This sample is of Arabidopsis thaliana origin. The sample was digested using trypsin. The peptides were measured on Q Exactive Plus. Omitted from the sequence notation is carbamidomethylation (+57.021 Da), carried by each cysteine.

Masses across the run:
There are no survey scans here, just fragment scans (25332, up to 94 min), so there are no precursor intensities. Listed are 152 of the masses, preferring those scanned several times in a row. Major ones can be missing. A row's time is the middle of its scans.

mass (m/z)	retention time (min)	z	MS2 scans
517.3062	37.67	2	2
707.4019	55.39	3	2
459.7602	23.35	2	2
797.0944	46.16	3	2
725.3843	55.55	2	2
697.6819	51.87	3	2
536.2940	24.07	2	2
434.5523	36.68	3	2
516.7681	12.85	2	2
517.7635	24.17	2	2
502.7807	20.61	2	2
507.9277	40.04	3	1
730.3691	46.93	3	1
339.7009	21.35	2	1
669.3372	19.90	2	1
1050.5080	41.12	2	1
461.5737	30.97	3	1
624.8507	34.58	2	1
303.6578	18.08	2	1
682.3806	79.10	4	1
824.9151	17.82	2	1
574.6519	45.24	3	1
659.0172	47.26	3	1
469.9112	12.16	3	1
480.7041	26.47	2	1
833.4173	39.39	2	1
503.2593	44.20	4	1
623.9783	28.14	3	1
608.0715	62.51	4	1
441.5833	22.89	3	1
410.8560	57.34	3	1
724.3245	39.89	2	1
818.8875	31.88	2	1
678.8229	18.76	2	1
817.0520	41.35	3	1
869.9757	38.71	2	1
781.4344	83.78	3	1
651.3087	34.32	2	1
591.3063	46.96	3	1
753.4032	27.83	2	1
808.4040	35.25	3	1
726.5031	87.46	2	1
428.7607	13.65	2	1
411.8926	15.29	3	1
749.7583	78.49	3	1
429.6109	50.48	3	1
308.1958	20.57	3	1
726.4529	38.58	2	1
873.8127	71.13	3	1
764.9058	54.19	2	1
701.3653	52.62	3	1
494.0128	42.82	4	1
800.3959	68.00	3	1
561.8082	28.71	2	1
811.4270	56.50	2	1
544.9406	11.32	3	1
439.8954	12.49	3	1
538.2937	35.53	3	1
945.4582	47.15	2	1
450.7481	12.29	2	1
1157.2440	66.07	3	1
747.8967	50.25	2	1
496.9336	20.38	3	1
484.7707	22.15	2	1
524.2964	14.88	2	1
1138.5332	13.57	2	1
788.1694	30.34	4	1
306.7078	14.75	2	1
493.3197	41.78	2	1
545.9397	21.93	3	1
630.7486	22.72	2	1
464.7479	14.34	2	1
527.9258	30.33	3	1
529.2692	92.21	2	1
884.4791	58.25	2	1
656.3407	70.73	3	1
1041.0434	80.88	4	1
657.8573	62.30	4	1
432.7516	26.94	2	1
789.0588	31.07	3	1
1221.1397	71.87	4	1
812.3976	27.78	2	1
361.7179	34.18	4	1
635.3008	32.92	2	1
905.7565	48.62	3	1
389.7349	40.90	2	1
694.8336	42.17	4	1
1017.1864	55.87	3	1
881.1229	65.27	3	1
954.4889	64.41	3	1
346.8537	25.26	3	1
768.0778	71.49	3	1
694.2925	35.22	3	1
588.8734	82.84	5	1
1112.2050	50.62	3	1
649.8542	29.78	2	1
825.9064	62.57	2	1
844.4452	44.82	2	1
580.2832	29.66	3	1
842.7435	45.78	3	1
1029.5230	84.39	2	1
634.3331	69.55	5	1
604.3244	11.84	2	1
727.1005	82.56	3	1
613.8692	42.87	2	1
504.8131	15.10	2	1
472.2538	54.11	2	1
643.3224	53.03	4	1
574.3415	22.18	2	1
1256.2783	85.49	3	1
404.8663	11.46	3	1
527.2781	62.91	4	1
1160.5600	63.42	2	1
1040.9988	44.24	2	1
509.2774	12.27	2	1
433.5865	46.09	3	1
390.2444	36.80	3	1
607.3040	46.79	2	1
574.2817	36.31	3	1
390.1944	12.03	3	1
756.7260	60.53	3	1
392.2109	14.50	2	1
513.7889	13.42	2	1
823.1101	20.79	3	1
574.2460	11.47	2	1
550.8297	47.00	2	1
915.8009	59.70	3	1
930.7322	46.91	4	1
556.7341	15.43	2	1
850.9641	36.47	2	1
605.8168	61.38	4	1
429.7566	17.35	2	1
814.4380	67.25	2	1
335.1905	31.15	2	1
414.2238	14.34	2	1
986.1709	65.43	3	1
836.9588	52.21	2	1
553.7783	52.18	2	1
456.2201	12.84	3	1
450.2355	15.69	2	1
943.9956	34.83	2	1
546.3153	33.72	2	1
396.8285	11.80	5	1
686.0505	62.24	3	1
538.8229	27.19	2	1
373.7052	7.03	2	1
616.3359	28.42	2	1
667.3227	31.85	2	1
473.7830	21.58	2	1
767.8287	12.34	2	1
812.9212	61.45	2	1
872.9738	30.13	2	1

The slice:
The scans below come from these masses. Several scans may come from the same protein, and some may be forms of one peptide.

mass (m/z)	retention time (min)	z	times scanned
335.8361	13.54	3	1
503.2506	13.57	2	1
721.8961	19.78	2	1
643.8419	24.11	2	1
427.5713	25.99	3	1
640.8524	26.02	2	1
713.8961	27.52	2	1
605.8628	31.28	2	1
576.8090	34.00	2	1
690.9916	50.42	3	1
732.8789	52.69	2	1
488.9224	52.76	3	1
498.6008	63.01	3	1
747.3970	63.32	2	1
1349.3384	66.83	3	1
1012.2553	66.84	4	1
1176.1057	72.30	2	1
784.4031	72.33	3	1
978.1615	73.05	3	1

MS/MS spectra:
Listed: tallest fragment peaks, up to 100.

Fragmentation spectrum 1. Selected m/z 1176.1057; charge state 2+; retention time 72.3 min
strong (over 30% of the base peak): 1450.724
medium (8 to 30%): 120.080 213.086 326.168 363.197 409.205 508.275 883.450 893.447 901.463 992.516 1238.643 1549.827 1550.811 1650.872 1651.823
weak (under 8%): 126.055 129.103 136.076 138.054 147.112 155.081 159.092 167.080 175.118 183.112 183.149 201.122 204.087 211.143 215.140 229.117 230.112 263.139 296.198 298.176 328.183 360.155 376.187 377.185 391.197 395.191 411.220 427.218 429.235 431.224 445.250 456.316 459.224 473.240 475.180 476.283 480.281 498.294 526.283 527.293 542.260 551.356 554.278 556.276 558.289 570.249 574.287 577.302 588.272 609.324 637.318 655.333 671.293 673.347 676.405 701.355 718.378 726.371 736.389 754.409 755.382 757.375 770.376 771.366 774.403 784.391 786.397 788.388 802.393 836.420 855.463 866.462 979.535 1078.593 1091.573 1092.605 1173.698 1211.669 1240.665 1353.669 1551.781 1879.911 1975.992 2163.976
Rank 1: LDFPDLTVPDFVVGCSIISTR
Match confidence: 99%
From: Peptidase A1 domain-containing protein (AXX17_At3g46910, A0A178VK55)
Fragment annotation: 175.12 [y1] | 363.20 [y3] | 476.28 [y4] | 676.41 [y6] | 836.42 [y7] | 893.45 [y8] | 992.52 [y9] | 1091.57 [y10] | 1238.64 [y11] | 1353.67 [y12] | 1450.72 [y13] | 1549.83 [y14] | 1650.87 [y15] | 1975.99 [y18] | 229.12 [b2] | 376.19 [b3] | 473.24 [b4] | 588.27 [b5] | 701.36 [b6] | 802.39 [b7] | 901.46 [b8] | 570.25 [b5-18] | 784.39 [b7-18] | 883.45 [b8-18] | 201.12 [a2] | 774.40 [a7] | 213.09 [PD internal] | 215.14 [LT internal] | 298.18 [TVP internal] | 326.17 [PDL internal] | 360.16 [DFP internal] | 427.22 [PDLT internal] | 429.24 [DLTV internal] | 459.22 [VPDF internal] | 475.18 [DFPD internal] | 526.28 [PDLTV internal] | 558.29 [PDFVV internal] | 120.08 [F immonium]

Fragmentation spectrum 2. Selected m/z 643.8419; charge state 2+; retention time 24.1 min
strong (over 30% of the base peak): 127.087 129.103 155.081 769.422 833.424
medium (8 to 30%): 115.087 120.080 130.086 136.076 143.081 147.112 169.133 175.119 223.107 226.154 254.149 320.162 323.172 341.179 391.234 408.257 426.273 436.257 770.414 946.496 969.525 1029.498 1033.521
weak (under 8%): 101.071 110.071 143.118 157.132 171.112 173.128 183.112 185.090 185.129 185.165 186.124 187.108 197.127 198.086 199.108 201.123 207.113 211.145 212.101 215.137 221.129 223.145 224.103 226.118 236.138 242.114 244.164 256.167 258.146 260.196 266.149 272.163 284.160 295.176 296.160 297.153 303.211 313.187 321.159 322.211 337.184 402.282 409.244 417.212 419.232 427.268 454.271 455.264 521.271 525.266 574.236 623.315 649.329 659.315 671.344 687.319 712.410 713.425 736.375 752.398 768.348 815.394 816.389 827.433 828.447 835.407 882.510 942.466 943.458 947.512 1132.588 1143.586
Rank 1: GPVSLPSQM(ox)NLK
Match confidence: 99%
From: Peptidase A1 domain-containing protein (AXX17_At3g46910, A0A178VK55)
Fragment annotation: 147.11 [y1] | 260.20 [y2] | 521.27 [y4] | 649.33 [y5] | 736.38 [y6] | 833.42 [y7] | 417.21 [y7^2] | 946.50 [y8] | 1033.52 [y9] | 1132.59 [y10] | 155.08 [b2] | 254.15 [b3] | 341.18 [b4] | 454.27 [b5] | 129.10 [y1-18] | 130.09 [y1-17] | 815.39 [y7-18] | 816.39 [y7-17] | 969.53 [y9-64] | 236.14 [b3-18] | 323.17 [b4-18] | 436.26 [b5-18] | 127.09 [a2] | 226.15 [a3] | 313.19 [a4] | 169.13 [PV-28 internal] | 173.13 [SL-28 internal] | 183.11 [SL-18 internal] | 185.09 [PS internal] | 187.11 [VS internal] | 197.13 [PV internal] | 201.12 [SL internal] | 211.15 [LP internal] | 266.15 [PVS-18 internal] | 284.16 [PVS internal] | 101.07 [Q immonium]

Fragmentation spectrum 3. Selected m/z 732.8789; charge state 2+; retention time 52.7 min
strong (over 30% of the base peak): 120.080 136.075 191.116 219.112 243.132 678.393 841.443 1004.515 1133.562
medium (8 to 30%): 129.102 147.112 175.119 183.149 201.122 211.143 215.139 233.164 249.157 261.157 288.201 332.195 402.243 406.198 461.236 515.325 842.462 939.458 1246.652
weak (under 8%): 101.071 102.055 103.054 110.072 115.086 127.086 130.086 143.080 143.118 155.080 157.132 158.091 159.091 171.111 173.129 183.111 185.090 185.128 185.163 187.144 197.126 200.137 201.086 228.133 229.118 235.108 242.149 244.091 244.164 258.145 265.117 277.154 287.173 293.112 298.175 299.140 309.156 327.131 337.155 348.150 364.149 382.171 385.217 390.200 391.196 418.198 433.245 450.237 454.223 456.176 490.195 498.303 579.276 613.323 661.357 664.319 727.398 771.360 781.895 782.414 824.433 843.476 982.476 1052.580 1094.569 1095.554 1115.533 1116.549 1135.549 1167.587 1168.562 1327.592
Rank 1: AFLEYYYLNLR
Match confidence: 99%
From: Peptidase A1 domain-containing protein (AXX17_At3g46910, A0A178VK55)
Fragment annotation: 175.12 [y1] | 288.20 [y2] | 402.24 [y3] | 515.33 [y4] | 678.39 [y5] | 841.44 [y6] | 1004.52 [y7] | 1133.56 [y8] | 1246.65 [y9] | 219.11 [b2] | 332.20 [b3] | 461.24 [b4] | 158.09 [y1-17] | 385.22 [y3-17] | 498.30 [y4-17] | 661.36 [y5-17] | 824.43 [y6-17] | 1115.53 [y8-18] | 191.12 [a2] | 433.25 [a4] | 200.14 [LN-28 internal] | 215.14 [LE-28 internal] | 228.13 [LN internal] | 233.16 [FL-28 internal] | 243.13 [LE internal] | 249.16 [YL-28 internal] | 261.16 [FL internal] | 265.12 [EY-28 internal] | 277.15 [YL internal] | 293.11 [EY internal] | 299.14 [YY-28 internal] | 327.13 [YY internal] | 390.20 [FLE internal] | 391.20 [YLN internal] | 406.20 [LEY internal] | 456.18 [EYY internal] | 490.20 [YYY internal] | 102.06 [E immonium] | 120.08 [F immonium] | 136.08 [Y immonium]

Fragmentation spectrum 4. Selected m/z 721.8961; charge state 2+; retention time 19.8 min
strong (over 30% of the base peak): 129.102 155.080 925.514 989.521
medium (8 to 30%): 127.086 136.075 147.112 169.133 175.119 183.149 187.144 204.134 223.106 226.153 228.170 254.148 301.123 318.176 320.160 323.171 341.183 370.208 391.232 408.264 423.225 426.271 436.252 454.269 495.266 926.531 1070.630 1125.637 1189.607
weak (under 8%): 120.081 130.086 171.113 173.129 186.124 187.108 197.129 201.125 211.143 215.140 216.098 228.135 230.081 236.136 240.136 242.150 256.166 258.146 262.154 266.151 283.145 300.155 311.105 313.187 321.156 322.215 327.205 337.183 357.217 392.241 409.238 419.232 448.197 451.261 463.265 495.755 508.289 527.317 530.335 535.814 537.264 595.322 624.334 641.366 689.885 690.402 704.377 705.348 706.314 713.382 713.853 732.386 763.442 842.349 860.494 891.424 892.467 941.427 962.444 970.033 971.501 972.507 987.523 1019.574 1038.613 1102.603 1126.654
Against scan 2, this peptide measures about 156.11 Da heavier. The peaks in common include that scan's b2, b3, b4 and b5. Shifted by that mass, divided by the ion's charge: that scan's y6 to 892.47 (y7 here), y7 to 989.52 (y8 here), y7^2 to 495.27 (y8^2 here), y8 to 1102.60 (y9 here).
Rank 1: GPVSLPSQM(ox)NLKR
Match confidence: 99%
From: Peptidase A1 domain-containing protein (AXX17_At3g46910, A0A178VK55)
Fragment annotation: 175.12 [y1] | 530.34 [y4] | 892.47 [y7] | 989.52 [y8] | 495.27 [y8^2] | 1102.60 [y9] | 595.32 [y10^2] | 155.08 [b2] | 254.15 [b3] | 341.18 [b4] | 454.27 [b5] | 971.50 [y8-18] | 972.51 [y8-17] | 463.27 [y8-64^2] | 1038.61 [y9-64] | 1125.64 [y10-64] | 236.14 [b3-18] | 323.17 [b4-18] | 436.25 [b5-18] | 127.09 [a2] | 226.15 [a3] | 313.19 [a4] | 426.27 [a5] | 713.38 [precursor-17^2]

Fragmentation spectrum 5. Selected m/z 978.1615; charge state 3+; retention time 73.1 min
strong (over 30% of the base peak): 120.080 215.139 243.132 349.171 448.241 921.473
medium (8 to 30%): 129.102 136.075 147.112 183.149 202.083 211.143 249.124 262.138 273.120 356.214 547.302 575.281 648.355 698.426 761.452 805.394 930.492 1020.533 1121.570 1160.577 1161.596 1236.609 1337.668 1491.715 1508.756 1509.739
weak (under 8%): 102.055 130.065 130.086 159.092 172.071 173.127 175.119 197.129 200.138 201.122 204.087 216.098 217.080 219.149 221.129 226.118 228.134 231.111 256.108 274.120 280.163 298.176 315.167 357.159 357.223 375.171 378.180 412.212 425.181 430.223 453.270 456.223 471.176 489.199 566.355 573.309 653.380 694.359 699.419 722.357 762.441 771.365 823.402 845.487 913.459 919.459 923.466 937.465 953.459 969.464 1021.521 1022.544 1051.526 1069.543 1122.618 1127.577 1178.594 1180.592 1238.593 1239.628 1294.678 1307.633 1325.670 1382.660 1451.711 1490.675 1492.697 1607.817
Rank 1: LELPLSNYFTFVGNTDTVCLTVVSDK
Match confidence: 99%
From: Peptidase A1 domain-containing protein (AXX17_At3g46910, A0A178VK55)
Fragment annotation: 147.11 [y1] | 262.14 [y2] | 349.17 [y3] | 448.24 [y4] | 547.30 [y5] | 648.36 [y6] | 761.45 [y7] | 921.47 [y8] | 1020.53 [y9] | 1121.57 [y10] | 1236.61 [y11] | 1337.67 [y12] | 1451.71 [y13] | 1508.76 [y14] | 1607.82 [y15] | 243.13 [b2] | 356.21 [b3] | 453.27 [b4] | 566.36 [b5] | 653.38 [b6] | 930.49 [b8] | 1178.59 [b10] | 1325.67 [b11] | 129.10 [y1-18] | 130.09 [y1-17] | 430.22 [y4-18] | 1491.72 [y14-17] | 919.46 [y17-18^2] | 913.46 [b8-17] | 1160.58 [b10-18] | 1161.60 [b10-17] | 215.14 [a2] | 172.07 [GN internal] | 173.13 [LS-28 internal] | 183.15 [LP-28 internal] | 201.12 [LS internal] | 202.08 [SN internal] | 211.14 [LP internal] | 216.10 [NT internal] | 217.08 [TD internal] | 221.13 [FT-28 internal] | 231.11 [FT-18 internal] | 249.12 [FT internal] | 273.12 [GNT internal] | 274.12 [CL internal] | 280.16 [PLS-18 internal] | 298.18 [PLS internal] | 315.17 [LSN internal] | 357.16 [CLT-18 internal] | 375.17 [CLT internal] | 425.18 [NYF internal] | 575.28 [PLSNY internal] | 102.06 [E immonium] | 120.08 [F immonium] | 136.08 [Y immonium]

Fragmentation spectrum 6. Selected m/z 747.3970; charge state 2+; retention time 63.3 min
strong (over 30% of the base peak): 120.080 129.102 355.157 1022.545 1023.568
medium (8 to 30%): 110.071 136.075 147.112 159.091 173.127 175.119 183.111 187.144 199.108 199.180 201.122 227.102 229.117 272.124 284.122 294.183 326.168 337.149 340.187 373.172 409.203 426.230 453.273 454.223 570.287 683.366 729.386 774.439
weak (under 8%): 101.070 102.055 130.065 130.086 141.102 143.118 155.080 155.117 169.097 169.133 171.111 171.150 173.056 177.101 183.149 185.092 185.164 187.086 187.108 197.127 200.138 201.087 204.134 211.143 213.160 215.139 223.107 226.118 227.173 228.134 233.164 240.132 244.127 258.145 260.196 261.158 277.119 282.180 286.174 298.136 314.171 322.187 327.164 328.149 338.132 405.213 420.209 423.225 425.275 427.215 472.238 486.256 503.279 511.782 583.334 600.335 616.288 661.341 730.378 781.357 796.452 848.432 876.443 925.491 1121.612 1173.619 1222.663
Rank 1: GDVTVPELIFEFK
Match confidence: 99%
From: Peptidase A1 domain-containing protein (AXX17_At3g46910, A0A178VK55)
Fragment annotation: 147.11 [y1] | 294.18 [y2] | 423.23 [y3] | 570.29 [y4] | 683.37 [y5] | 796.45 [y6] | 925.49 [y7] | 1022.55 [y8] | 511.78 [y8^2] | 1121.61 [y9] | 1222.66 [y10] | 173.06 [b2] | 272.12 [b3] | 373.17 [b4] | 472.24 [b5] | 129.10 [y1-18] | 130.09 [y1-17] | 405.21 [y3-18] | 355.16 [b4-18] | 454.22 [b5-18] | 244.13 [a3] | 326.17 [VPE internal] | 340.19 [PEL internal] | 427.22 [TVPE internal] | 503.28 [ELIF internal] | 600.34 [PELIF internal] | 102.06 [E immonium] | 120.08 [F immonium]

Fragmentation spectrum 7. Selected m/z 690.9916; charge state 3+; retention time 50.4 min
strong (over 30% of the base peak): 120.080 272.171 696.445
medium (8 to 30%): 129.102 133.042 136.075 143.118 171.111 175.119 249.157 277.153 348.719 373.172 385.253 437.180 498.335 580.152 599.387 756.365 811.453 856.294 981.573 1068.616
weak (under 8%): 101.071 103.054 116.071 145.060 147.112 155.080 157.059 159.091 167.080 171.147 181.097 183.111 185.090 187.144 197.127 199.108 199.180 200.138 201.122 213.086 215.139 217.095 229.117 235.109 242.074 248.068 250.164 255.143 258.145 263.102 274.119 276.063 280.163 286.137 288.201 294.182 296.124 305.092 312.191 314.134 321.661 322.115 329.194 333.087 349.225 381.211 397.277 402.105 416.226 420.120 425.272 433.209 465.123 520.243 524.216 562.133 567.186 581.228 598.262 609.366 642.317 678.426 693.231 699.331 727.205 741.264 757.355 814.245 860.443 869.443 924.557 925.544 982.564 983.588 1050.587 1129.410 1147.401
Rank 1: YLCSGCDFSGLDPTLIPR
Match confidence: 99%
From: Peptidase A1 domain-containing protein (AXX17_At3g46910, A0A178VK55)
Fragment annotation: 175.12 [y1] | 272.17 [y2] | 385.25 [y3] | 498.34 [y4] | 599.39 [y5] | 696.45 [y6] | 348.72 [y6^2] | 811.45 [y7] | 924.56 [y8] | 981.57 [y9] | 1068.62 [y10] | 277.15 [b2] | 437.18 [b3] | 524.22 [b4] | 581.23 [b5] | 741.26 [b6] | 856.29 [b7] | 1147.40 [b10] | 255.14 [y2-17] | 678.43 [y6-18] | 1050.59 [y10-18] | 1129.41 [b10-18] | 249.16 [a2] | 143.12 [GL-28 internal] | 145.06 [SG internal] | 171.11 [GL internal] | 181.10 [PT-18 internal] | 185.09 [DP-28 internal] | 187.14 [TL-28 internal] | 197.13 [TL-18 internal] | 199.11 [PT internal] | 201.12 [LD-28 internal] | 213.09 [DP internal] | 215.14 [TL internal] | 217.10 [FS-18 internal] | 229.12 [LD internal] | 235.11 [FS internal] | 248.07 [CS internal] | 258.15 [SGL internal] | 263.10 [DF internal] | 274.12 [LC internal] | 276.06 [CD internal] | 286.14 [GLD internal] | 294.18 [PTL-18 internal] | 296.12 [DPT-18 internal] | 305.09 [CSG internal] | 312.19 [PTL internal] | 314.13 [DPT internal] | 333.09 [GCD internal] | 373.17 [SGLD internal] | 420.12 [SGCD internal] | 425.27 [PTLI internal] | 465.12 [CSGC internal] | 120.08 [F immonium] | 133.04 [C(cam) immonium] | 136.08 [Y immonium]

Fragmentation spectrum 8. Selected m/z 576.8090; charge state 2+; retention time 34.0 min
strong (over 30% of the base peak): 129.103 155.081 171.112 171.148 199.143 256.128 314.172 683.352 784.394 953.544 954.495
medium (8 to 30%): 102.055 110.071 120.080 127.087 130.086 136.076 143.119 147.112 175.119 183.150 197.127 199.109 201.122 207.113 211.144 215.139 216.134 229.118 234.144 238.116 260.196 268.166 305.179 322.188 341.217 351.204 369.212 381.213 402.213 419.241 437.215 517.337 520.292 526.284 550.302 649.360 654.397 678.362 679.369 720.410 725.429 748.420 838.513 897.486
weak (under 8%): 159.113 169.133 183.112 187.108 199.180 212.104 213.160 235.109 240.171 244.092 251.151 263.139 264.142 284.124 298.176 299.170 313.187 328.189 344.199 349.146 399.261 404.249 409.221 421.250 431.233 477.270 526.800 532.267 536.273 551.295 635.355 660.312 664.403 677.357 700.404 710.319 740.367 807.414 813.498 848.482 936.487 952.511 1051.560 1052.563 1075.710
Rank 1: TPGLTYTPFR
Match confidence: 99%
From: Peptidase A1 domain-containing protein (AXX17_At3g46910, A0A178VK55)
Fragment annotation: 175.12 [y1] | 322.19 [y2] | 419.24 [y3] | 520.29 [y4] | 683.35 [y5] | 784.39 [y6] | 897.49 [y7] | 954.50 [y8] | 1051.56 [y9] | 526.28 [y9^2] | 199.11 [b2] | 256.13 [b3] | 369.21 [b4] | 402.21 [y3-17] | 936.49 [y8-18] | 238.12 [b3-18] | 351.20 [b4-18] | 171.11 [a2] | 341.22 [a4] | 268.17 [PGL internal] | 120.08 [F immonium] | 136.08 [Y immonium] | 1052.56 [y9 iso1]
Apparently also in the isolation window: VVDLAHLVASK (2+), giving 147.11 [y1] | 199.14 [b2] | 234.14 [y2] | 314.17 [b3] | 404.25 [y4] | 517.34 [y5] | 635.36 [b6] | 654.40 [y6] | 725.43 [y7] | 838.51 [y8] | 953.54 [y9]

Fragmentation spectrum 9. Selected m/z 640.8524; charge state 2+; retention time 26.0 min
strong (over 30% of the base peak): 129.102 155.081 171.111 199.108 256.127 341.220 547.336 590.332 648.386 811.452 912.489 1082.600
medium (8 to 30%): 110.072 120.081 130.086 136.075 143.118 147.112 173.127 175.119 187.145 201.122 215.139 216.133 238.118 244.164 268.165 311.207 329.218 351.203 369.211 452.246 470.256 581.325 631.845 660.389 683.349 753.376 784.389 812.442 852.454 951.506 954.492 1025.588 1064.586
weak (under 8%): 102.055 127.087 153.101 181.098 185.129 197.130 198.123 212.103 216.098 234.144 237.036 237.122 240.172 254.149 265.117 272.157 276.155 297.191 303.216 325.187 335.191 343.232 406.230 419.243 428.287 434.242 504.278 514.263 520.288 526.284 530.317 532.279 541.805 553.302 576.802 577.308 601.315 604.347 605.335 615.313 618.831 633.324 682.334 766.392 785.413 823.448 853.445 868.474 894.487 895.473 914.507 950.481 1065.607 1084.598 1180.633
Against scan 8, the neutral mass is about 128.09 Da heavier. The peaks in common include that scan's b2, b3 and b4. Shifted by that mass: scan 8's y3 to 547.34 (y4 here), y4 to 648.39 (y5 here), y5 to 811.45 (y6 here), y6 to 912.49 (y7 here), y7 to 1025.59 (y8 here).
Rank 1: TPGLTYTPFRK
Match confidence: 99%
From: Peptidase A1 domain-containing protein (AXX17_At3g46910, A0A178VK55)
Fragment annotation: 147.11 [y1] | 303.22 [y2] | 547.34 [y4] | 648.39 [y5] | 811.45 [y6] | 406.23 [y6^2] | 912.49 [y7] | 1025.59 [y8] | 1082.60 [y9] | 541.81 [y9^2] | 590.33 [y10^2] | 199.11 [b2] | 256.13 [b3] | 369.21 [b4] | 470.26 [b5] | 633.32 [b6] | 129.10 [y1-18] | 130.09 [y1-17] | 530.32 [y4-17] | 894.49 [y7-18] | 895.47 [y7-17] | 504.28 [y8-18^2] | 1064.59 [y9-18] | 581.33 [y10-18^2] | 181.10 [b2-18] | 238.12 [b3-18] | 351.20 [b4-18] | 452.25 [b5-18] | 615.31 [b6-18] | 171.11 [a2] | 341.22 [a4] | 605.34 [a6] | 631.85 [precursor-18^2] | 127.09 [PG-28 internal] | 155.08 [PG internal] | 187.15 [LT-28 internal] | 197.13 [LT-18 internal] | 215.14 [LT internal] | 237.12 [TY-28 internal] | 265.12 [TY internal] | 268.17 [PGL internal] | 532.28 [PGLTY internal] | 120.08 [F immonium] | 136.08 [Y immonium]

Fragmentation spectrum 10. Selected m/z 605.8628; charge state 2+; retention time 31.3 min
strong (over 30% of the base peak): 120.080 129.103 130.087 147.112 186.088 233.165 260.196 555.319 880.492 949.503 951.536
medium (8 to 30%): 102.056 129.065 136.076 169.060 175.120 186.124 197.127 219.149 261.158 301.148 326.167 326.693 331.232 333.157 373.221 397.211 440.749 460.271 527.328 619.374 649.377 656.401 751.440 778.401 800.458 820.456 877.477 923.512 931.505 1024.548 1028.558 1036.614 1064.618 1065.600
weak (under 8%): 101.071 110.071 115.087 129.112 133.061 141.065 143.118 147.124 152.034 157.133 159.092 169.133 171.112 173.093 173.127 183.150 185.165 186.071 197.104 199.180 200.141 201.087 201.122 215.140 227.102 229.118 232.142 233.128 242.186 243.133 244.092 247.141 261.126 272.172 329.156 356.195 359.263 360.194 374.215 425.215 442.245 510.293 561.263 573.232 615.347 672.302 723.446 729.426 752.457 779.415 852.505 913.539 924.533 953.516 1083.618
Rank 1: GRDIIPVEALK
Match confidence: 99%
From: Cyclase-like protein 1 (CYCLASE1, Q93V74)
Fragment annotation: 147.11 [y1] | 260.20 [y2] | 331.23 [y3] | 460.27 [y4] | 656.40 [y6] | 329.16 [b3] | 442.25 [b4] | 555.32 [b5] | 326.69 [b6^2] | 751.44 [b7] | 880.49 [b8] | 440.75 [b8^2] | 951.54 [b9] | 1064.62 [b10] | 129.10 [y1-18] | 130.09 [y1-17] | 242.19 [y2-18] | 752.46 [y7-17] | 197.10 [b2-17] | 425.22 [b4-17] | 527.33 [a5] | 723.45 [a7] | 1036.61 [a10] | 397.21 [PVEA internal] | 510.29 [PVEAL internal] | 102.06 [E immonium] | 129.11 [R immonium]

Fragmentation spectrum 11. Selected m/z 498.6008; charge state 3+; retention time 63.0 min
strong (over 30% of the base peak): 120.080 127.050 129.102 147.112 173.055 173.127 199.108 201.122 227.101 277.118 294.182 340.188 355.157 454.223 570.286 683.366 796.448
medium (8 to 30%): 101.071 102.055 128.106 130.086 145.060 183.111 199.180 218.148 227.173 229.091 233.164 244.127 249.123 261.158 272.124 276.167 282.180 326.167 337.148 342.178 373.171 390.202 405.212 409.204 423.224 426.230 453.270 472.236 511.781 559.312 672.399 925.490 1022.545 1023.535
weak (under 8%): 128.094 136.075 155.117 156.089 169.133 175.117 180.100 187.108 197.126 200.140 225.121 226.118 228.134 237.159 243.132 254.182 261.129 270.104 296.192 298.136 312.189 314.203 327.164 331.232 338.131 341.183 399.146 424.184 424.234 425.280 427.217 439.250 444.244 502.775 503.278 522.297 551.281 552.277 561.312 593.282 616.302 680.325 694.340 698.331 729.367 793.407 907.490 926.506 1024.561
The same neutral mass as scan 6, in a different charge state and at about the same time. The peaks in common include that scan's y2, y3, y4, y5, y6, y7, y8 and y8^2.
Rank 1: GDVTVPELIFEFK
Match confidence: 99%
From: Peptidase A1 domain-containing protein (AXX17_At3g46910, A0A178VK55)
Fragment annotation: 147.11 [y1] | 294.18 [y2] | 423.22 [y3] | 570.29 [y4] | 683.37 [y5] | 796.45 [y6] | 925.49 [y7] | 1022.55 [y8] | 511.78 [y8^2] | 561.31 [y9^2] | 173.06 [b2] | 272.12 [b3] | 373.17 [b4] | 472.24 [b5] | 698.33 [b7] | 129.10 [y1-18] | 130.09 [y1-17] | 276.17 [y2-18] | 405.21 [y3-18] | 552.28 [y4-18] | 907.49 [y7-18] | 502.78 [y8-18^2] | 355.16 [b4-18] | 454.22 [b5-18] | 551.28 [b6-18] | 680.33 [b7-18] | 793.41 [b8-18] | 145.06 [a2] | 244.13 [a3] | 444.24 [a5] | 169.13 [VP-28 internal] | 173.13 [VT-28 internal] | 183.11 [VT-18 internal] | 197.13 [VP internal] | 199.11 [PE-28 internal] | 199.18 [LI-28 internal] | 201.12 [VT internal] | 225.12 [EL-18 internal] | 227.10 [PE internal] | 227.17 [LI internal] | 233.16 [IF-28 internal] | 243.13 [EL internal] | 249.12 [FE-28 internal] | 261.16 [IF internal] | 277.12 [FE internal] | 326.17 [VPE internal] | 390.20 [IFE internal] | 424.18 [FEF internal] | 427.22 [TVPE internal] | 439.25 [VPEL internal] | 453.27 [PELI internal] | 102.06 [E immonium] | 120.08 [F immonium] | 503.28 [y8-18^2 iso1]

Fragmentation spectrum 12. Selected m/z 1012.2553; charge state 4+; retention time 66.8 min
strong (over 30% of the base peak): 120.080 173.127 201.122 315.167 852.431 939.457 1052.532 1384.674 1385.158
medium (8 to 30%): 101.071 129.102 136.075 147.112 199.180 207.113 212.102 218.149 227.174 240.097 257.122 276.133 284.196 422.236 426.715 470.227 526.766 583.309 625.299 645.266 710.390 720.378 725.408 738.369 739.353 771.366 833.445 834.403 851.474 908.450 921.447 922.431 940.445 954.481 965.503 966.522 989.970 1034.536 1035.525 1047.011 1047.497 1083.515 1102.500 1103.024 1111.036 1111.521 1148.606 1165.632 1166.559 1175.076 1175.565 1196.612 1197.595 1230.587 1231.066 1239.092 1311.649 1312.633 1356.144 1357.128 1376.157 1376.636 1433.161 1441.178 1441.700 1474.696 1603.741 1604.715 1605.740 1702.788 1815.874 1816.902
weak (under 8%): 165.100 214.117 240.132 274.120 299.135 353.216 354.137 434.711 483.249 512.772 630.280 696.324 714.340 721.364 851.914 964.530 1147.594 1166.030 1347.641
Rank 1: TVNPSGGTGPAIILGSFQQQNYLVEYDLENDRFGFAK
Match confidence: 99%
From: Peptidase A1 domain-containing protein (AXX17_At3g46910, A0A178VK55)
Fragment annotation: 147.11 [y1] | 218.15 [y2] | 422.24 [y4] | 725.41 [y6] | 954.48 [y8] | 1083.52 [y9] | 1196.61 [y10] | 1311.65 [y11] | 1474.70 [y12] | 1603.74 [y13] | 1702.79 [y14] | 851.91 [y14^2] | 1815.87 [y15] | 908.45 [y15^2] | 989.97 [y16^2] | 1047.01 [y17^2] | 1111.04 [y18^2] | 1175.08 [y19^2] | 1239.09 [y20^2] | 1312.63 [y21^2] | 1356.14 [y22^2] | 1384.67 [y23^2] | 1441.18 [y24^2] | 201.12 [b2] | 315.17 [b3] | 714.34 [b8] | 771.37 [b9] | 939.46 [b11] | 1052.53 [b12] | 1165.63 [b13] | 129.10 [y1-18] | 1102.50 [y18-17^2] | 1166.56 [y19-17^2] | 1230.59 [y20-17^2] | 1347.64 [y22-17^2] | 1376.16 [y23-17^2] | 696.32 [b8-18] | 921.45 [b11-18] | 922.43 [b11-17] | 1034.54 [b12-18] | 1035.53 [b12-17] | 1147.59 [b13-18] | 1148.61 [b13-17] | 173.13 [a2] | 199.18 [II-28 internal] | 212.10 [NP internal] | 227.17 [II internal] | 257.12 [QQ internal] | 276.13 [FQ internal] | 284.20 [ILG internal] | 299.14 [NPS internal] | 101.07 [Q immonium] | 120.08 [F immonium] | 136.08 [Y immonium]

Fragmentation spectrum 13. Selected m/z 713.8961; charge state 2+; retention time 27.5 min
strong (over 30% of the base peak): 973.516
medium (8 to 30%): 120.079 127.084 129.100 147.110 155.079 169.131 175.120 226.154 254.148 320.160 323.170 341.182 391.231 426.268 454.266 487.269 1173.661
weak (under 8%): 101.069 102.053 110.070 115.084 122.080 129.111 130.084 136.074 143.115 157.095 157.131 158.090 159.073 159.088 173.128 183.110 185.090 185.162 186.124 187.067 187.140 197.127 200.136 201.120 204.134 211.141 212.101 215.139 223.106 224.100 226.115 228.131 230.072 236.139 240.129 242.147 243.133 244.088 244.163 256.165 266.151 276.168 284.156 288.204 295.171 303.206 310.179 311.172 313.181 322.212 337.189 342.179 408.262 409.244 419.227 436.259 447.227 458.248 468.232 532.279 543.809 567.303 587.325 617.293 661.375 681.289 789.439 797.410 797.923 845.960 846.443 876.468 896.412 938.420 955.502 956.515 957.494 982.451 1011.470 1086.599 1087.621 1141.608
Against scan 4, this peptide measures about 16.00 Da lighter. Shared peaks include scan 4's b2, b3, b4, b5 and y1. Moved by the same mass, divided by the ion's charge: scan 4's y7 to 876.47, y8 to 973.52, y8^2 to 487.27, y9 to 1086.60, y10^2 to 587.33.
Rank 1: GPVSLPSQMNLKR
Match confidence: 99%
From: Peptidase A1 domain-containing protein (AXX17_At3g46910, A0A178VK55)
Fragment annotation: 175.12 [y1] | 661.38 [y5] | 789.44 [y6] | 876.47 [y7] | 973.52 [y8] | 487.27 [y8^2] | 1086.60 [y9] | 543.81 [y9^2] | 1173.66 [y10] | 587.33 [y10^2] | 155.08 [b2] | 254.15 [b3] | 341.18 [b4] | 454.27 [b5] | 158.09 [y1-17] | 955.50 [y8-18] | 956.52 [y8-17] | 236.14 [b3-18] | 323.17 [b4-18] | 436.26 [b5-18] | 226.15 [a3] | 426.27 [a5] | 157.10 [PS-28 internal] | 185.09 [PS internal] | 197.13 [PV internal]

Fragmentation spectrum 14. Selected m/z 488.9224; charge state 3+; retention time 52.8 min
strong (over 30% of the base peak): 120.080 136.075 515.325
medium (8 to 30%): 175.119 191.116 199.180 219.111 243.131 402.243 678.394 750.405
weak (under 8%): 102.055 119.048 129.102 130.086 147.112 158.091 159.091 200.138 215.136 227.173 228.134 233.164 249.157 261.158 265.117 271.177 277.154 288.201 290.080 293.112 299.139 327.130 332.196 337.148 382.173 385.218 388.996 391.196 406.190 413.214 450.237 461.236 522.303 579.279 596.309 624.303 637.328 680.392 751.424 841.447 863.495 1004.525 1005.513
Same neutral mass as scan 3, at another charge and at about the same time. The peaks in common include scan 3's b4, y1, y2, y3, y4, y5, y6 and y7.
Rank 1: AFLEYYYLNLR
Match confidence: 99%
From: Peptidase A1 domain-containing protein (AXX17_At3g46910, A0A178VK55)
Fragment annotation: 175.12 [y1] | 288.20 [y2] | 402.24 [y3] | 515.33 [y4] | 678.39 [y5] | 841.45 [y6] | 1004.53 [y7] | 219.11 [b2] | 332.20 [b3] | 461.24 [b4] | 624.30 [b5] | 158.09 [y1-17] | 271.18 [y2-17] | 385.22 [y3-17] | 191.12 [a2] | 200.14 [LN-28 internal] | 215.14 [LE-28 internal] | 228.13 [LN internal] | 233.16 [FL-28 internal] | 243.13 [LE internal] | 249.16 [YL-28 internal] | 261.16 [FL internal] | 265.12 [EY-28 internal] | 277.15 [YL internal] | 293.11 [EY internal] | 299.14 [YY-28 internal] | 327.13 [YY internal] | 391.20 [YLN internal] | 102.06 [E immonium] | 120.08 [F immonium] | 136.08 [Y immonium]

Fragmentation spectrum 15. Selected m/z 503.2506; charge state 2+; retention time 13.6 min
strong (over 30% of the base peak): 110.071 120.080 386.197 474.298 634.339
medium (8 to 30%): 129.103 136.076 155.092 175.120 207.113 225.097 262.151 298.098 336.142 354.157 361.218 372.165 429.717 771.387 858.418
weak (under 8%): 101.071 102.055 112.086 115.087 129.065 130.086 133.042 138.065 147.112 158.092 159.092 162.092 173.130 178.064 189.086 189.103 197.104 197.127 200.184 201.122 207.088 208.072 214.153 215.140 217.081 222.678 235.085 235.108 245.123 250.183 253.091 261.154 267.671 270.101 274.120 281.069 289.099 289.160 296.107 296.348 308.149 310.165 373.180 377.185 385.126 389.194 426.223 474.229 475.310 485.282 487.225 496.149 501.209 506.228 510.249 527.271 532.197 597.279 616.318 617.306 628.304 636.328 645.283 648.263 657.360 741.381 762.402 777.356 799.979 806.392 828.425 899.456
Rank 1: FSHCLVSR
Match confidence: 99%
From: Peptidase A1 domain-containing protein (AXX17_At3g46910, A0A178VK55)
Fragment annotation: 175.12 [y1] | 262.15 [y2] | 361.22 [y3] | 474.30 [y4] | 634.34 [y5] | 771.39 [y6] | 386.20 [y6^2] | 858.42 [y7] | 429.72 [y7^2] | 235.11 [b2] | 372.17 [b3] | 532.20 [b4] | 645.28 [b5] | 158.09 [y1-17] | 245.12 [y2-17] | 616.32 [y5-18] | 617.31 [y5-17] | 354.16 [b3-18] | 207.11 [a2] | 197.10 [SH-28 internal] | 207.09 [SH-18 internal] | 225.10 [SH internal] | 270.10 [HC-28 internal] | 274.12 [CL internal] | 298.10 [HC internal] | 385.13 [SHC internal] | 510.25 [HCLV internal] | 110.07 [H immonium] | 112.09 [R-17 immonium] | 120.08 [F immonium] | 133.04 [C(cam) immonium]

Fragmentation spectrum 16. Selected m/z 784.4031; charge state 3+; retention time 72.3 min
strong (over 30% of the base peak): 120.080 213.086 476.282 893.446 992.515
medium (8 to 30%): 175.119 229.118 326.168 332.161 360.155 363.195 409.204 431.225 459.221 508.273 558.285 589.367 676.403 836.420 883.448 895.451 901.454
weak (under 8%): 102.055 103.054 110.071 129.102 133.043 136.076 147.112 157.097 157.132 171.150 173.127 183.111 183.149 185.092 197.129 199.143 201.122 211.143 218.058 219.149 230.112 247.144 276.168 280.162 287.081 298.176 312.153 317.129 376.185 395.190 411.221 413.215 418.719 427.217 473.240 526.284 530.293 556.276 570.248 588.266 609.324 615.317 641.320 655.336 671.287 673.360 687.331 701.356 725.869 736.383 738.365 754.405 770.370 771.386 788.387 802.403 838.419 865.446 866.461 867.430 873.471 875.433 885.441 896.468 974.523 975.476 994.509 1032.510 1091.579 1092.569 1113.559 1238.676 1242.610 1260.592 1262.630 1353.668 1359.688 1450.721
The same neutral mass as scan 1, at another charge and at about the same time. Recurring here: scan 1's y4, y6, y7, y8, y9, y10, y12 and y13.
Rank 1: LDFPDLTVPDFVVGCSIISTR
Match confidence: 99%
From: Peptidase A1 domain-containing protein (AXX17_At3g46910, A0A178VK55)
Fragment annotation: 175.12 [y1] | 276.17 [y2] | 363.20 [y3] | 476.28 [y4] | 589.37 [y5] | 676.40 [y6] | 836.42 [y7] | 418.72 [y7^2] | 893.45 [y8] | 992.52 [y9] | 1091.58 [y10] | 1238.68 [y11] | 1353.67 [y12] | 1450.72 [y13] | 725.87 [y13^2] | 229.12 [b2] | 376.19 [b3] | 473.24 [b4] | 588.27 [b5] | 701.36 [b6] | 802.40 [b7] | 901.45 [b8] | 1113.56 [b10] | 1260.59 [b11] | 1359.69 [b12] | 875.43 [y8-18] | 974.52 [y9-18] | 975.48 [y9-17] | 873.47 [y16-18^2] | 570.25 [b5-18] | 883.45 [b8-18] | 1242.61 [b11-18] | 201.12 [a2] | 129.10 [VG-28 internal] | 157.10 [VG internal] | 171.15 [VV-28 internal] | 185.09 [PD-28 internal] | 197.13 [VP internal] | 199.14 [VV internal] | 213.09 [PD internal] | 218.06 [GC internal] | 219.15 [FV-28 internal] | 247.14 [FV internal] | 298.18 [TVP internal] | 312.15 [VPD internal] | 317.13 [VGC internal] | 326.17 [PDL internal] | 360.16 [DFP internal] | 427.22 [PDLT internal] | 459.22 [VPDF internal] | 526.28 [PDLTV internal] | 615.32 [PDFVVG internal] | 120.08 [F immonium] | 133.04 [C(cam) immonium]

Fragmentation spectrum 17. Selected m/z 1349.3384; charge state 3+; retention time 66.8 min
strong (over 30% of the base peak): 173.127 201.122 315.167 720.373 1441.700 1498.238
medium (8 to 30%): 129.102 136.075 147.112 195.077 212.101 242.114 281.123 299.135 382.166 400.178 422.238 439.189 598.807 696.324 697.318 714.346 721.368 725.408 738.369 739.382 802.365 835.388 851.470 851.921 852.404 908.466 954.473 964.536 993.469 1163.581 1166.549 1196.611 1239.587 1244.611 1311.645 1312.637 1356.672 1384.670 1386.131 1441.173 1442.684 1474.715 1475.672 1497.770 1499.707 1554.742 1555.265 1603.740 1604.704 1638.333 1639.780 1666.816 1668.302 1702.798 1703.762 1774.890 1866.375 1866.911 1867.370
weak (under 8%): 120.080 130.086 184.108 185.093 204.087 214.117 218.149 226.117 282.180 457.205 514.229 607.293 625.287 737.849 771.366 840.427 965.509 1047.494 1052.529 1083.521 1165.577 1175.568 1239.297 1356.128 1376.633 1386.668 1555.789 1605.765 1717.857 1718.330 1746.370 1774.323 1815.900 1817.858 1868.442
The same neutral mass as scan 12, at another charge and at about the same time. The peaks in common include that scan's y14, y14^2, y15, y15^2, y21^2, y22^2, y23^2 and y24^2.
Rank 1: TVNPSGGTGPAIILGSFQQQNYLVEYDLENDRFGFAK
Match confidence: 99%
From: Peptidase A1 domain-containing protein (AXX17_At3g46910, A0A178VK55)
Fragment annotation: 147.11 [y1] | 218.15 [y2] | 422.24 [y4] | 725.41 [y6] | 840.43 [y7] | 954.47 [y8] | 1083.52 [y9] | 1196.61 [y10] | 598.81 [y10^2] | 1311.65 [y11] | 1474.72 [y12] | 737.85 [y12^2] | 1603.74 [y13] | 802.37 [y13^2] | 1702.80 [y14] | 851.92 [y14^2] | 1815.90 [y15] | 908.47 [y15^2] | 1312.64 [y21^2] | 1356.13 [y22^2] | 1384.67 [y23^2] | 1441.17 [y24^2] | 1638.33 [y28^2] | 1666.82 [y29^2] | 1244.61 [y34^3] | 201.12 [b2] | 315.17 [b3] | 714.35 [b8] | 771.37 [b9] | 1052.53 [b12] | 129.10 [y1-18] | 130.09 [y1-17] | 1166.55 [y19-17^2] | 696.32 [b8-18] | 697.32 [b8-17] | 173.13 [a2] | 184.11 [NP-28 internal] | 185.09 [PS internal] | 212.10 [NP internal] | 214.12 [VN internal] | 226.12 [GPA internal] | 242.11 [PSG internal] | 281.12 [NPS-18 internal] | 282.18 [PAI internal] | 299.14 [NPS internal] | 457.21 [PSGGTG internal] | 120.08 [F immonium] | 136.08 [Y immonium]

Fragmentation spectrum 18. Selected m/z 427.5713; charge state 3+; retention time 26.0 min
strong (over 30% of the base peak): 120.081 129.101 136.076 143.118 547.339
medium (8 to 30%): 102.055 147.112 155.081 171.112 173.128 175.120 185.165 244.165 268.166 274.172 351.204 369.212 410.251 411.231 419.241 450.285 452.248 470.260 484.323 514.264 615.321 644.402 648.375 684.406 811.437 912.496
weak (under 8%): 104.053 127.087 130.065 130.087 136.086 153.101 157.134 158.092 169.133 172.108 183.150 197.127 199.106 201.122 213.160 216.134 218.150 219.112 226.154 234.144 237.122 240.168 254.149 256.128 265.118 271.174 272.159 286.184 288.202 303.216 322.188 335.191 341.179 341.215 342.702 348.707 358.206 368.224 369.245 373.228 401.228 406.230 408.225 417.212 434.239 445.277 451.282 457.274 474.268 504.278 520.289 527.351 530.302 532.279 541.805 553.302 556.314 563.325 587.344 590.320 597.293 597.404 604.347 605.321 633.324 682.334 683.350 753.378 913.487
The same neutral mass as scan 9, at another charge and at about the same time. The peaks in common include that scan's y2, y4, y5, y6, y6^2, y7, y9^2 and y10^2.
Rank 1: TPGLTYTPFRK
Match confidence: 99%
From: Peptidase A1 domain-containing protein (AXX17_At3g46910, A0A178VK55)
Fragment annotation: 147.11 [y1] | 303.22 [y2] | 450.29 [y3] | 547.34 [y4] | 274.17 [y4^2] | 648.38 [y5] | 811.44 [y6] | 406.23 [y6^2] | 912.50 [y7] | 541.81 [y9^2] | 590.32 [y10^2] | 199.11 [b2] | 256.13 [b3] | 369.21 [b4] | 470.26 [b5] | 633.32 [b6] | 129.10 [y1-18] | 130.09 [y1-17] | 286.18 [y2-17] | 530.30 [y4-17] | 504.28 [y8-18^2] | 351.20 [b4-18] | 452.25 [b5-18] | 615.32 [b6-18] | 171.11 [a2] | 127.09 [PG-28 internal] | 155.08 [PG internal] | 237.12 [TY-28 internal] | 254.15 [GLT-18 internal] | 265.12 [TY internal] | 268.17 [PGL internal] | 272.16 [GLT internal] | 401.23 [PFR internal] | 532.28 [PGLTY internal] | 120.08 [F immonium] | 136.08 [Y immonium]

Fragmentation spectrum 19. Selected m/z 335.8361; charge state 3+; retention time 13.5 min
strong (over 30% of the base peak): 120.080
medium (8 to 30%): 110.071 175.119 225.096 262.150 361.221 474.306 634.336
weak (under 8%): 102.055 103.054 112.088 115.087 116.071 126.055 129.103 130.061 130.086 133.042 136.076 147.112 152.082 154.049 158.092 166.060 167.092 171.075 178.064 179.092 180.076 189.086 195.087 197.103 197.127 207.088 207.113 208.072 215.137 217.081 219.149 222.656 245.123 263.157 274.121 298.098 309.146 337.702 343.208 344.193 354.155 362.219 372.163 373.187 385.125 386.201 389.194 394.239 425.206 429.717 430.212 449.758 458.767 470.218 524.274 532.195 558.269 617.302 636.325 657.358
The same neutral mass as scan 15, in a different charge state and at about the same time. Shared peaks include scan 15's b4, y1, y2, y3, y4, y5, y6^2 and y7^2.
Rank 1: FSHCLVSR
Match confidence: 99%
From: Peptidase A1 domain-containing protein (AXX17_At3g46910, A0A178VK55)
Fragment annotation: 175.12 [y1] | 262.15 [y2] | 361.22 [y3] | 474.31 [y4] | 634.34 [y5] | 386.20 [y6^2] | 429.72 [y7^2] | 372.16 [b3] | 532.20 [b4] | 158.09 [y1-17] | 245.12 [y2-17] | 343.21 [y3-18] | 344.19 [y3-17] | 617.30 [y5-17] | 354.16 [b3-18] | 207.11 [a2] | 274.12 [CL internal] | 298.10 [HC internal] | 110.07 [H immonium] | 112.09 [R-17 immonium] | 120.08 [F immonium] | 133.04 [C(cam) immonium]

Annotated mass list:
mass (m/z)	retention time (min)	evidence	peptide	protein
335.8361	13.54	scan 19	FSHCLVSR	Peptidase A1 domain-containing protein (A0A178VK55)
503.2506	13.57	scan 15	FSHCLVSR	Peptidase A1 domain-containing protein (A0A178VK55)
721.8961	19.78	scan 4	GPVSLPSQM(ox)NLKR	Peptidase A1 domain-containing protein (A0A178VK55)
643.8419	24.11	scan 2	GPVSLPSQM(ox)NLK	Peptidase A1 domain-containing protein (A0A178VK55)
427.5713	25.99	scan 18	TPGLTYTPFRK	Peptidase A1 domain-containing protein (A0A178VK55)
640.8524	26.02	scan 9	TPGLTYTPFRK	Peptidase A1 domain-containing protein (A0A178VK55)
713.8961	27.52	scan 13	GPVSLPSQMNLKR	Peptidase A1 domain-containing protein (A0A178VK55)
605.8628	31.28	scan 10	GRDIIPVEALK	CYCLASE1
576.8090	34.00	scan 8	TPGLTYTPFR	Peptidase A1 domain-containing protein (A0A178VK55)
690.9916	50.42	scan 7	YLCSGCDFSGLDPTLIPR	Peptidase A1 domain-containing protein (A0A178VK55)
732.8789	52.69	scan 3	AFLEYYYLNLR	Peptidase A1 domain-containing protein (A0A178VK55)
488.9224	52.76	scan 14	AFLEYYYLNLR	Peptidase A1 domain-containing protein (A0A178VK55)
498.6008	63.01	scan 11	GDVTVPELIFEFK	Peptidase A1 domain-containing protein (A0A178VK55)
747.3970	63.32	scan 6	GDVTVPELIFEFK	Peptidase A1 domain-containing protein (A0A178VK55)
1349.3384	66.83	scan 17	TVNPSGGTGPAIILGSFQQQNYLVEYDLENDRFGFAK	Peptidase A1 domain-containing protein (A0A178VK55)
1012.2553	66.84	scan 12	TVNPSGGTGPAIILGSFQQQNYLVEYDLENDRFGFAK	Peptidase A1 domain-containing protein (A0A178VK55)
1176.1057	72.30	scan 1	LDFPDLTVPDFVVGCSIISTR	Peptidase A1 domain-containing protein (A0A178VK55)
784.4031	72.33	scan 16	LDFPDLTVPDFVVGCSIISTR	Peptidase A1 domain-containing protein (A0A178VK55)
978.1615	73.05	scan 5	LELPLSNYFTFVGNTDTVCLTVVSDK	Peptidase A1 domain-containing protein (A0A178VK55)

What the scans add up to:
- Scans 1, 2, 3, 4, 5, 6, 7, 8, 9, 11, 12, 13, 14, 15, 16, 17, 18 and 19: 11 peptides of Peptidase A1 domain-containing protein (AXX17_At3g46910, A0A178VK55). These scans cover residues 123-140, 204-224, 235-255, 280-290, 298-308, 386-398 and 403-465 of its 470 residues.